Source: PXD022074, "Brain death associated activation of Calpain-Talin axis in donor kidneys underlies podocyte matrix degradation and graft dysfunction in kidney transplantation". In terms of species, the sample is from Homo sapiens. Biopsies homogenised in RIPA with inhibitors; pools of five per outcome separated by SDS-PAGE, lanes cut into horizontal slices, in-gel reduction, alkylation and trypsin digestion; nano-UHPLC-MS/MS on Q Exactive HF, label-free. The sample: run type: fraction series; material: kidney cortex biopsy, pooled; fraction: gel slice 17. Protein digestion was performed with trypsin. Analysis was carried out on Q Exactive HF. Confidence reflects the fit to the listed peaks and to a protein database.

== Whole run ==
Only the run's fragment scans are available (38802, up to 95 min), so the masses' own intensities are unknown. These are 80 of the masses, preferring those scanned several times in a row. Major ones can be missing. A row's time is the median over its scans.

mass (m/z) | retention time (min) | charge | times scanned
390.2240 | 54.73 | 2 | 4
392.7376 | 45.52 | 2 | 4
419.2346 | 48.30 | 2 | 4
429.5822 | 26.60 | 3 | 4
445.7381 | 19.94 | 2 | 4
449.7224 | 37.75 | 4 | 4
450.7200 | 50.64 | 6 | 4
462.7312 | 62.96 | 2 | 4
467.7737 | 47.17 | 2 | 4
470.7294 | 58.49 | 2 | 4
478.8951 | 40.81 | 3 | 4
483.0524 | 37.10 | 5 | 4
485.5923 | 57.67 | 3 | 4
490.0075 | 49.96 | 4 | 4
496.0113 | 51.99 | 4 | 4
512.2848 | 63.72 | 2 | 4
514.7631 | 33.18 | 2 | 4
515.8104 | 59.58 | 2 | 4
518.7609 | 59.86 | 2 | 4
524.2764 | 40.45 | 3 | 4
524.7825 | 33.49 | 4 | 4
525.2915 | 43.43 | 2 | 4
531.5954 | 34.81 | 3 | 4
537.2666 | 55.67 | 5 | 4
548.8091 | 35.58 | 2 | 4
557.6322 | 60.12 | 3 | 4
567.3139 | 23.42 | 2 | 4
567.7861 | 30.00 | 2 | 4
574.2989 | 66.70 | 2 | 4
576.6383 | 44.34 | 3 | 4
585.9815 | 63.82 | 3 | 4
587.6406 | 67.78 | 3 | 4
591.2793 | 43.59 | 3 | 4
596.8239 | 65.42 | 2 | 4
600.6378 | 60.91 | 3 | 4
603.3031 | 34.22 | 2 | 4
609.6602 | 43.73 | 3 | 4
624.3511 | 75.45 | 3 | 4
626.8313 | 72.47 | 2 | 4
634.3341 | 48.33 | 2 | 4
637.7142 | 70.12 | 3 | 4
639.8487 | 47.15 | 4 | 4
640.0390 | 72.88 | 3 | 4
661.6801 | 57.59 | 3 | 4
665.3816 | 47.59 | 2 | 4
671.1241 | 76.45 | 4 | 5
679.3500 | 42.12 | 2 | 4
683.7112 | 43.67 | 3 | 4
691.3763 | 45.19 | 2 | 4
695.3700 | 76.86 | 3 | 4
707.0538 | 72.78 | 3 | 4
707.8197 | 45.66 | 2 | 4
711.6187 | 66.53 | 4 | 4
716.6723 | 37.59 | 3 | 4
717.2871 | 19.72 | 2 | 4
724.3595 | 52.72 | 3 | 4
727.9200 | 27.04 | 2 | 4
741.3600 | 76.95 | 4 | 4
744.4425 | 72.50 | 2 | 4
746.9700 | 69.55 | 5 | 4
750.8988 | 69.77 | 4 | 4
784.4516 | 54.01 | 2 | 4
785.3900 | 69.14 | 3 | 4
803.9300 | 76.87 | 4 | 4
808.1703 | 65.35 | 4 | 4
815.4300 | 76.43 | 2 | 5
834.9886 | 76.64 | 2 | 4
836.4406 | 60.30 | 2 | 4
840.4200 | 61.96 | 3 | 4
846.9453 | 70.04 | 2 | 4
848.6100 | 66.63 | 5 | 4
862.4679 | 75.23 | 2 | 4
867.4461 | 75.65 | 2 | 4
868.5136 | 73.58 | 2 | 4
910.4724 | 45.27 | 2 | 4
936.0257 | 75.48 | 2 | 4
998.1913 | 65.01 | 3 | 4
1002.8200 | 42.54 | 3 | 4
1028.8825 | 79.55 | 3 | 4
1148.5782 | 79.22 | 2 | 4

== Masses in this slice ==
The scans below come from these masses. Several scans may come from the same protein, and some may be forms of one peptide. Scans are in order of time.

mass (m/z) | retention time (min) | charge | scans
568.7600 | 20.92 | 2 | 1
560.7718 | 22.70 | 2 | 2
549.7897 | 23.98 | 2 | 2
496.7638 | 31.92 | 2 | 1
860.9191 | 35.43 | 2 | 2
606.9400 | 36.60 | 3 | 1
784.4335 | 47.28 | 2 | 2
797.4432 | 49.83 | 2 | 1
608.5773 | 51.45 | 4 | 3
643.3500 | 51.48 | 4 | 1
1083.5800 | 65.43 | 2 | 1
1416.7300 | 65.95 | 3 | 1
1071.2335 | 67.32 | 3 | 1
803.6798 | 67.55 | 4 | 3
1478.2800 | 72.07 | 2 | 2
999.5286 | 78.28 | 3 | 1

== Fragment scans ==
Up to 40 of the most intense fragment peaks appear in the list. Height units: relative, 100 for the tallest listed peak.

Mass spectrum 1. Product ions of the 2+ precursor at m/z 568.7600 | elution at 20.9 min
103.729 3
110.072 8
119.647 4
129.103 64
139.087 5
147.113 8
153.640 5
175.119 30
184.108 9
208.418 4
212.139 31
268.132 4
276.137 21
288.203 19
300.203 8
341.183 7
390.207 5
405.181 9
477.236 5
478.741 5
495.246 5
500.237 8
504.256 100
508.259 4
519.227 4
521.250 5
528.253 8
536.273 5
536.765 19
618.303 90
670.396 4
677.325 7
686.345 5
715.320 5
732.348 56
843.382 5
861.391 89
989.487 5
Peak identities: y1 +R = 175.119; y3 +TN = 390.207; y4 +M = 521.250; y5 +P = 618.303; y6 +N = 732.348; y7 +E = 861.391; y8 +K = 989.487; y8 2+ = 495.246; b2 +M[+15.9949]K = 276.137; b3 +E = 405.181; b4 +N = 519.227; y6-NH3 = 715.320; y7-H2O = 843.382; b2-CH4SO = 212.139; b3-CH4SO = 341.183; precursor-CH4SO 2+ = 536.765
Peptide: M[+15.9949]KENPMTNR - 90%
Source protein: Sulfotransferase 1C2 (SULT1C2, O00338)

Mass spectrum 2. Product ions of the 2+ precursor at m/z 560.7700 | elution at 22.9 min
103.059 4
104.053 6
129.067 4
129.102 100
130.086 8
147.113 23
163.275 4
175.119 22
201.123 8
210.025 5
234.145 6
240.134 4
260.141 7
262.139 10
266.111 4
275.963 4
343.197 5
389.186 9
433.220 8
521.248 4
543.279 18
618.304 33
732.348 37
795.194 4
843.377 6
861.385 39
Against scan 1, this peptide measures about 15.98 Da lighter. Recurring here: scan 1's y1, y4, y5, y6 and y7.
Peak identities: y1 +R = 175.119; y4 +MTN = 521.248; y5 +P = 618.304; y6 +N = 732.348; y7 +E = 861.385; b2 +MK = 260.141; b3 +E = 389.186; y7-H2O = 843.377; immonium M = 104.053
Peptide: MKENPMTNR - 90%
Source protein: Sulfotransferase 1C2 (SULT1C2, O00338)

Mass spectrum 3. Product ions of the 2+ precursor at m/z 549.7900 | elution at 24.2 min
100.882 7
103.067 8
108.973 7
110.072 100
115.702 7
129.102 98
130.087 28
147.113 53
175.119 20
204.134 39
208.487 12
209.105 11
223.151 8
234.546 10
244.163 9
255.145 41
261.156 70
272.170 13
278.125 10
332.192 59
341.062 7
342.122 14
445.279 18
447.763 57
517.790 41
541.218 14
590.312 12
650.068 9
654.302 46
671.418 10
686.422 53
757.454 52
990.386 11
Peak identities: y1 +K = 147.113; y2 +G = 204.134; y3 +G = 261.156; y4 +A = 332.192; y5 +I = 445.279; y8 +GAI = 686.422; y9 +A = 757.454; y10 2+ +H = 447.763; b3 +M[+15.9949]GH = 342.122; b6 +AGA = 541.218; b7 +I = 654.302; y1-H2O = 129.102; y1-NH3 = 130.087; b3-CH4SO = 278.125; precursor-CH4SO 2+ = 517.790; int(HA) = 209.105; immonium H = 110.072
Peptide: M[+15.9949]GHAGAIIAGGK - 99%
Source protein: Succinate--CoA ligase [ADP/GDP-forming] subunit alpha, mitochondrial (SUCLG1, P53597)

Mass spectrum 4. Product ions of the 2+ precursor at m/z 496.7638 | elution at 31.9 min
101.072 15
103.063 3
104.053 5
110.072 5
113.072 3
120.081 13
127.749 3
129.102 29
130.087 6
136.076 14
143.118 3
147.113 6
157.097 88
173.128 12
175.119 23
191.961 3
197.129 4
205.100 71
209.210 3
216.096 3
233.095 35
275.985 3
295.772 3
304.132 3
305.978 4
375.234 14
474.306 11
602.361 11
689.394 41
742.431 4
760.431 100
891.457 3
Peak identities: y1 +R = 175.119; y3 +SI = 375.234; y4 +V = 474.306; y5 +Q = 602.361; y6 +S = 689.394; y7 +A = 760.431; b2 +TM = 233.095; b3 +A = 304.132; a2 = 205.100; int(SQ) = 216.096; immonium Q = 101.072; immonium M = 104.053
Peptide: TMASQVSIR - 99%
Source protein: Large ribosomal subunit protein mL45 (MRPL45, Q9BRJ2)

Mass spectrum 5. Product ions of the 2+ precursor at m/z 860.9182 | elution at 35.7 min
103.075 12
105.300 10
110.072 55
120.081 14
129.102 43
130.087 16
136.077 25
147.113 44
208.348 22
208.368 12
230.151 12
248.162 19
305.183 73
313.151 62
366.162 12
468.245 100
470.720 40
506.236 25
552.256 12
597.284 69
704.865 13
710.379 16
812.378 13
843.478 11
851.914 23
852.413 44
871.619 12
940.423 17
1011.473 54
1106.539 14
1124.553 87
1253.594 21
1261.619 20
Peak identities: y1 +K = 147.113; y2 +T = 248.162; y3 +G = 305.183; y4 +Y = 468.245; y6 +LE = 710.379; y11 = 1261.619; b3 +[+26.0157]-QGT = 313.151; b5 +FH = 597.284; b7 +SQ = 812.378; b8 +Q = 940.423; b8 2+ = 470.720; b9 +A = 1011.473; b9 2+ = 506.236; b10 +L = 1124.553; b11 +E = 1253.594; y1-H2O = 129.102; y1-NH3 = 130.087; y2-H2O = 230.151; b10-H2O = 1106.539; precursor-H2O 2+ = 851.914; precursor-NH3 2+ = 852.413; immonium H = 110.072; immonium F = 120.081; immonium Y = 136.077
Peptide: [+26.0157]-QGTFHSQQALEYGTK - 80%
Source protein: Succinate--CoA ligase [ADP/GDP-forming] subunit alpha, mitochondrial (SUCLG1, P53597), if the peptide is right

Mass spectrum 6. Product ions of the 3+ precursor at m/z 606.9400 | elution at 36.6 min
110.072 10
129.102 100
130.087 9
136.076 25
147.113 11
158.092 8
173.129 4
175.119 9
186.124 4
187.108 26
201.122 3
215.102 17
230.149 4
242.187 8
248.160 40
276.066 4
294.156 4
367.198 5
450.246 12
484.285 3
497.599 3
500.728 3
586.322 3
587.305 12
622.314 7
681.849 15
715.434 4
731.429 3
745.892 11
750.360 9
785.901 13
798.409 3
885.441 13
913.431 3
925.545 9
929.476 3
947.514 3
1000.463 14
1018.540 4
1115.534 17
Peak identities: y1 +R = 175.119; y3 +FQ = 450.246; y4 +H = 587.305; y4 2+ = 294.156; y6 +YY = 913.431; y7 +S = 1000.463; a2 = 158.092; immonium H = 110.072; immonium Y = 136.076
Peptide: NAKDC[+57.0215]MVSYYHFQR - 90%
Source protein: Sulfotransferase 1C2 (SULT1C2, O00338)

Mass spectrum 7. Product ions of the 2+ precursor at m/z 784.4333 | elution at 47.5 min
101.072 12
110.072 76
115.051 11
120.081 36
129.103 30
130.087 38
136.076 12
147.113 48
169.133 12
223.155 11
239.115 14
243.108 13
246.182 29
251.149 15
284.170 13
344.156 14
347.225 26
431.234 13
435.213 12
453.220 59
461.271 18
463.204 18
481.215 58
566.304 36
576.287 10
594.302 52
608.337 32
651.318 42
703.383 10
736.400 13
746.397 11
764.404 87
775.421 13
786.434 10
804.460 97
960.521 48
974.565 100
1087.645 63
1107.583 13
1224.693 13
Peak identities: y1 +K = 147.113; y2 +V = 246.182; y3 +T = 347.225; y4 +N = 461.271; y5 +F = 608.337; y7 +PV = 804.460; y9 +GL = 974.565; y10 +L = 1087.645; y11 +H = 1224.693; b2 +GG = 115.051; b3 +Q = 243.108; b4 +T = 344.156; b5 +H = 481.215; b6 +L = 594.302; b7 +G = 651.318; b8 +L = 764.404; b9 2+ +P = 431.234; b10 +V = 960.521; b11 +F = 1107.583; y1-H2O = 129.103; y1-NH3 = 130.087; b5-H2O = 463.204; b6-H2O = 576.287; b8-H2O = 746.397; a5 = 453.220; a6 = 566.304; precursor-H2O 2+ = 775.421; int(HL-CO) = 223.155; int(TH) = 239.115; int(HL) = 251.149; immonium Q = 101.072; immonium H = 110.072; immonium F = 120.081
Peptide: GGQTHLGLPVFNTVK - 99%
Source protein: Succinate--CoA ligase [ADP/GDP-forming] subunit alpha, mitochondrial (SUCLG1, P53597)

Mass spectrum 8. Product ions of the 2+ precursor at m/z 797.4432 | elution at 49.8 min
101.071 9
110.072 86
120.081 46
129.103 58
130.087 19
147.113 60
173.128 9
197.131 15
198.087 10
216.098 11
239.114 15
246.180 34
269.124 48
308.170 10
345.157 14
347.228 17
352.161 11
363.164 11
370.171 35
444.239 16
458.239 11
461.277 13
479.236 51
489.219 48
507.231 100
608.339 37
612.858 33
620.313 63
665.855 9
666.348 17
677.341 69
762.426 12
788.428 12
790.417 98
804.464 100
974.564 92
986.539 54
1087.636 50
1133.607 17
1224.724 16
Against scan 7, this peptide measures about 26.02 Da heavier. The peaks in common include scan 7's y1, y2, y3, y5, y7 and y9. Moved by the same mass: scan 7's b3 to 269.124, b4 to 370.171, b5 to 507.231, b6 to 620.313, b7 to 677.341.
Peak identities: y1 +K = 147.113; y2 +V = 246.180; y3 +T = 347.228; y5 +FN = 608.339; y7 +PV = 804.464; y9 +GL = 974.564; y11 2+ +HL = 612.858; b3 +[+26.0157]-GGQ = 269.124; b4 +T = 370.171; b5 +H = 507.231; b6 +L = 620.313; b7 +G = 677.341; b8 +L = 790.417; b9 2+ +P = 444.239; b10 +V = 986.539; b11 +F = 1133.607; y1-H2O = 129.103; y1-NH3 = 130.087; b4-H2O = 352.161; b5-H2O = 489.219; a5 = 479.236; a8 = 762.426; precursor-H2O 2+ = 788.428; int(NT-H2O) = 198.087; int(NT) = 216.098; int(TH) = 239.114; int(HLG) = 308.170; int(FNT-H2O) = 345.157; int(FNT) = 363.164; int(PVFN) = 458.239; immonium Q = 101.071; immonium H = 110.072; immonium F = 120.081
Peptide: [+26.0157]-GGQTHLGLPVFNTVK - 90%
Source protein: Succinate--CoA ligase [ADP/GDP-forming] subunit alpha, mitochondrial (SUCLG1, P53597)

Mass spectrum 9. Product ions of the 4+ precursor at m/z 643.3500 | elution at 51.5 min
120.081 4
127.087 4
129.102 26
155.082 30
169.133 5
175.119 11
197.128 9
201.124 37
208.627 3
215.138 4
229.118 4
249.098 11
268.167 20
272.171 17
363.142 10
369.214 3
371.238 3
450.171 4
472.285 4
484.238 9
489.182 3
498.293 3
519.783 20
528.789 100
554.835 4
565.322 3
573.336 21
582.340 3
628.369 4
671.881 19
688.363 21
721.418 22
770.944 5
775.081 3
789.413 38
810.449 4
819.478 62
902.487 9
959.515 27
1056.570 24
Peak identities: y1 +R = 175.119; y5 = 582.340; y10 2+ = 498.293; y11 2+ +I = 554.835; y12 2+ +F = 628.369; y13 2+ +S = 671.881; y14 2+ +V = 721.418; y15 2+ +V = 770.944; y16 2+ +P = 819.478; b2 +[-17.0265]-QH = 249.098; b3 +N = 363.142; b4 +S = 450.171; y5-NH3 = 565.322; b5-H2O = 489.182; immonium F = 120.081
Peptide: [-17.0265]-QHNSGPNSKPVVSFIAGLTAPPGRR - 90%
Source protein: Succinate--CoA ligase [ADP/GDP-forming] subunit alpha, mitochondrial (SUCLG1, P53597)

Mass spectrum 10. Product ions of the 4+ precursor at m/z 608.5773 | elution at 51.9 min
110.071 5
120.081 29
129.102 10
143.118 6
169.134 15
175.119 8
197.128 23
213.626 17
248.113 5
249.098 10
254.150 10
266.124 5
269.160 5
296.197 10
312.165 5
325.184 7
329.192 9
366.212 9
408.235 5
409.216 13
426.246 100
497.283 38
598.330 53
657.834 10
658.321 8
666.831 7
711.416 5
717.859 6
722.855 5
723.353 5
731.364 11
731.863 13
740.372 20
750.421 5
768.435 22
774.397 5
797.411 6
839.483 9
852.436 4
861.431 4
Peak identities: y1 +R = 175.119; y3 +PG = 329.192; y4 +P = 426.246; y4 2+ = 213.626; y5 +A = 497.283; y6 +T = 598.330; y7 +L = 711.416; y8 +G = 768.435; b2 +QH = 266.124; b13 2+ = 666.831; b14 2+ +F = 740.372; y3-NH3 = 312.165; y4-H2O = 408.235; y4-NH3 = 409.216; y8-H2O = 750.421; b2-H2O = 248.113; b2-NH3 = 249.098; b13-H2O 2+ = 657.834; b13-NH3 2+ = 658.321; b14-H2O 2+ = 731.364; b14-NH3 2+ = 731.863; b17-NH3 2+ = 852.436; int(PV-CO) = 169.134; int(PV) = 197.128; int(PVV) = 296.197; immonium H = 110.071; immonium F = 120.081
Peptide: QHNSGPNSKPVVSFIAGLTAPPGR - 90%
Source protein: Succinate--CoA ligase [ADP/GDP-forming] subunit alpha, mitochondrial (SUCLG1, P53597)

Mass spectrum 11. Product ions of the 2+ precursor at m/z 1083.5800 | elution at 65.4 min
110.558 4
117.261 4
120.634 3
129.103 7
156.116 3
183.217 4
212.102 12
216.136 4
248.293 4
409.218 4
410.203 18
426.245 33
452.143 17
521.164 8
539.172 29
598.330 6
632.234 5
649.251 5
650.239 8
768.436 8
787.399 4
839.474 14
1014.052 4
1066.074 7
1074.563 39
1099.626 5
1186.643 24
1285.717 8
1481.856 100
Relative to scan 10, this peptide measures about 265.13 Da lighter. The peaks in common include scan 10's y4, y6 and y8.
Peak identities: y4 = 426.245; y6 +TA = 598.330; y8 +GL = 768.436; y9 +A = 839.474; y11 +FI = 1099.626; y13 +VS = 1285.717; y15 +PV = 1481.856; y4-NH3 = 409.218; int(PN) = 212.102; int(SK) = 216.136
Peptide: NSGPNSKPVVSFIAGLTAPPGR - 90%
Source protein: Succinate--CoA ligase [ADP/GDP-forming] subunit alpha, mitochondrial (SUCLG1, P53597)

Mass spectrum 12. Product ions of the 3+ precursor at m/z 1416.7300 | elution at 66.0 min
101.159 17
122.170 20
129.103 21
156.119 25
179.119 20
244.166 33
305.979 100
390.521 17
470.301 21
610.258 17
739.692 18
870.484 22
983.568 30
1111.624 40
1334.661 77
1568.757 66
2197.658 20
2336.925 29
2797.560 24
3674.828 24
Peak identities: y2 +PK = 244.166; y11 = 1334.661; y27 2+ = 1568.757; b4 = 470.301; b8 = 870.484; b9 +L = 983.568; b10 +Q = 1111.624; y1-H2O = 129.103
Peptide: LKEVEGTLLQPATVDNWSQIQSFEAKPDDLLIC[+57.0215]TYPK selected as M+1 - 60%
Source protein: Sulfotransferase 1C2 (SULT1C2, O00338), if the peptide is right

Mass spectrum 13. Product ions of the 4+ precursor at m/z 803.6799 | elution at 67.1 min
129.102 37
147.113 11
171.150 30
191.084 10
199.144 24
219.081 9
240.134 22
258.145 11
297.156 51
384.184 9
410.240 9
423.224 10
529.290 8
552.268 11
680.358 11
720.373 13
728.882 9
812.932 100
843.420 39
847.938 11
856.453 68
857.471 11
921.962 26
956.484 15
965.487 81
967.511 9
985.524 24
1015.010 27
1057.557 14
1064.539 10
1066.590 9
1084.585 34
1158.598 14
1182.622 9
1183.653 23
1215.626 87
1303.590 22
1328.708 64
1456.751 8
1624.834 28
Peak identities: y1 +K = 147.113; y3 +FE = 423.224; y4 +E = 552.268; y5 +K = 680.358; y6 +Y = 843.420; y8 +TI = 1057.557; y9 +T = 1158.598; y10 +G = 1215.626; y11 +L = 1328.708; y12 +Q = 1456.751; y12 2+ = 728.882; y14 +PA = 1624.834; y14 2+ = 812.932; y15 2+ +S = 856.453; y16 2+ +M = 921.962; y17 2+ +S = 965.487; y18 2+ +V = 1015.010; y19 2+ +V = 1064.539; b2 +EK = 258.145; b5 +ISA = 529.290; b8 +LQS = 857.471; b10 +AG = 985.524; b11 +V = 1084.585; b12 +V = 1183.653; y1-H2O = 129.102; y12-NH3 2+ = 720.373; y15-NH3 2+ = 847.938; y17-H2O 2+ = 956.484; b2-H2O = 240.134; b10-H2O = 967.511; b11-H2O = 1066.590; int(VV-CO) = 171.150; int(SM-CO) = 191.084; int(VV) = 199.144; int(SM) = 219.081; int(PAQ) = 297.156; int(SPAQ) = 384.184; int(PAQL) = 410.240
Peptide: EKISALQSAGVVVSMSPAQLGTTIYKEFEK - 99%
Source protein: Succinate--CoA ligase [ADP/GDP-forming] subunit alpha, mitochondrial (SUCLG1, P53597)

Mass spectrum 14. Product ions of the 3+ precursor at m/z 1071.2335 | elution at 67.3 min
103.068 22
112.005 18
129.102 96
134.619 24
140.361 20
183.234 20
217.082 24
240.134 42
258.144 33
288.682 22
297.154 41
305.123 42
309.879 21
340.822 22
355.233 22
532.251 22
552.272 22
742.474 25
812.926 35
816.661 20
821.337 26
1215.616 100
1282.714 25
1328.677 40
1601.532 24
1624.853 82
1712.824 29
Same neutral mass as scan 13, in a different charge state and at about the same time. Recurring here: that scan's b2, y4, y10, y14 and y14 2+.
Peak identities: y4 = 552.272; y10 = 1215.616; y14 = 1624.853; y14 2+ = 812.926; b2 +EK = 258.144; b13 = 1282.714; y1-H2O = 129.102; b2-H2O = 240.134; int(PAQ) = 297.154; int(GVVV) = 355.233
Peptide: EKISALQSAGVVVSMSPAQLGTTIYKEFEK - 60%
Source protein: Succinate--CoA ligase [ADP/GDP-forming] subunit alpha, mitochondrial (SUCLG1, P53597), if the peptide is right

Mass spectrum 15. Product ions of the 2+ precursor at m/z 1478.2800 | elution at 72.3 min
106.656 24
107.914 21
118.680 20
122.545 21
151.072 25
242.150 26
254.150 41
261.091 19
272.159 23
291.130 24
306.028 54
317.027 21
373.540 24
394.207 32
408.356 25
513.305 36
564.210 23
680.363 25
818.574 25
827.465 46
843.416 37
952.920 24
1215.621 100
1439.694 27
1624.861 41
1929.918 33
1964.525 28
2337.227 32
Peak identities: y5 = 680.363; y6 +Y = 843.416; y10 = 1215.621; y14 = 1624.861; b3 +ISA = 272.159; b5 +LQ = 513.305; b9 = 827.465; y22-H2O = 2337.227; b3-H2O = 254.150; int(LQ) = 242.150
Peptide: ISALQSAGVVVSMSPAQLGTTIYKEFEK selected as M+1 - 90%
Source protein: Succinate--CoA ligase [ADP/GDP-forming] subunit alpha, mitochondrial (SUCLG1, P53597)

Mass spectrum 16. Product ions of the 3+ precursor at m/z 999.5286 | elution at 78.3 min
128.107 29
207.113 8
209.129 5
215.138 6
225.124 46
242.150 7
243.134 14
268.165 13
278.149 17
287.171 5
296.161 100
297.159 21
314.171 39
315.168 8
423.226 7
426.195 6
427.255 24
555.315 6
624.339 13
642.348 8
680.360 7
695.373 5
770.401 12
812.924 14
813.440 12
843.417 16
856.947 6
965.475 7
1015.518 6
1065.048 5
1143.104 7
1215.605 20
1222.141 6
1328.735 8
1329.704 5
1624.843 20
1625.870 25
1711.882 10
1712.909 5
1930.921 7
Compared with scan 13, the neutral mass is about 215.13 Da lighter. The peaks in common include scan 13's y3, y5, y6, y10, y11, y14, y14 2+ and y17 2+. Shifted by that mass: that scan's b5 to 314.171 (b3 here), b8 to 642.348 (b6 here), b10 to 770.401 (b8 here).
Peak identities: y3 +FEK = 423.226; y5 +KE = 680.360; y6 +Y = 843.417; y10 = 1215.605; y11 +L = 1328.735; y14 +PAQ = 1624.843; y14 2+ = 812.924; y15 +S = 1711.882; y17 2+ +SM = 965.475; b2 +[+42.0106]-IS = 243.134; b3 +A = 314.171; b4 +L = 427.255; b5 +Q = 555.315; b6 +S = 642.348; b8 +AG = 770.401; b2-H2O = 225.124; b3-H2O = 296.161; b6-H2O = 624.339; b7-H2O = 695.373; a1 = 128.107; a2 = 215.138; int(LQ) = 242.150; int(SAGV) = 315.168
Peptide: [+42.0106]-ISALQSAGVVVSMSPAQLGTTIYKEFEK - 90%
Source protein: Succinate--CoA ligase [ADP/GDP-forming] subunit alpha, mitochondrial (SUCLG1, P53597)

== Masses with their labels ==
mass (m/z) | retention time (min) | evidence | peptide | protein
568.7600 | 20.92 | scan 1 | M[+15.9949]KENPMTNR | SULT1C2
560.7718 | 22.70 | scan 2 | MKENPMTNR | SULT1C2
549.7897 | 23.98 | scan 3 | M[+15.9949]GHAGAIIAGGK | SUCLG1
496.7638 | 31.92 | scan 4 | TMASQVSIR | MRPL45
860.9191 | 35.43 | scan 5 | [+26.0157]-QGTFHSQQALEYGTK (uncertain) | SUCLG1, if the peptide is right
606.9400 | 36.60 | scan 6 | NAKDC[+57.0215]MVSYYHFQR | SULT1C2
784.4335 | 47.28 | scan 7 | GGQTHLGLPVFNTVK | SUCLG1
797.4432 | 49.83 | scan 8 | [+26.0157]-GGQTHLGLPVFNTVK | SUCLG1
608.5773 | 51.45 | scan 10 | QHNSGPNSKPVVSFIAGLTAPPGR | SUCLG1
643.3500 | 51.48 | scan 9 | [-17.0265]-QHNSGPNSKPVVSFIAGLTAPPGRR | SUCLG1
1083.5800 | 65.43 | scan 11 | NSGPNSKPVVSFIAGLTAPPGR | SUCLG1
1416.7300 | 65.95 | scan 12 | LKEVEGTLLQPATVDNWSQIQSFEAKPDDLLIC[+57.0215]TYPK selected as M+1 (uncertain) | SULT1C2, if the peptide is right
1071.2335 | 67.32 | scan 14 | EKISALQSAGVVVSMSPAQLGTTIYKEFEK (uncertain) | SUCLG1, if the peptide is right
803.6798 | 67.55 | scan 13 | EKISALQSAGVVVSMSPAQLGTTIYKEFEK | SUCLG1
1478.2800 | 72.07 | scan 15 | ISALQSAGVVVSMSPAQLGTTIYKEFEK selected as M+1 | SUCLG1
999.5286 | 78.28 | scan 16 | [+42.0106]-ISALQSAGVVVSMSPAQLGTTIYKEFEK | SUCLG1

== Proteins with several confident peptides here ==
- Scans 1, 2 and 6: 2 peptides of Sulfotransferase 1C2 (SULT1C2, O00338). These scans cover residues 132-145 and 233-241 of its 296 residues. Scan 12 may belong here too.
- Scans 3, 7, 8, 9, 10, 11, 13, 15 and 16: 7 peptides of Succinate--CoA ligase [ADP/GDP-forming] subunit alpha, mitochondrial (SUCLG1, P53597). These scans cover residues 91-105, 272-308 and 313-342 of its 346 residues. Scans 5 and 14 may belong here too.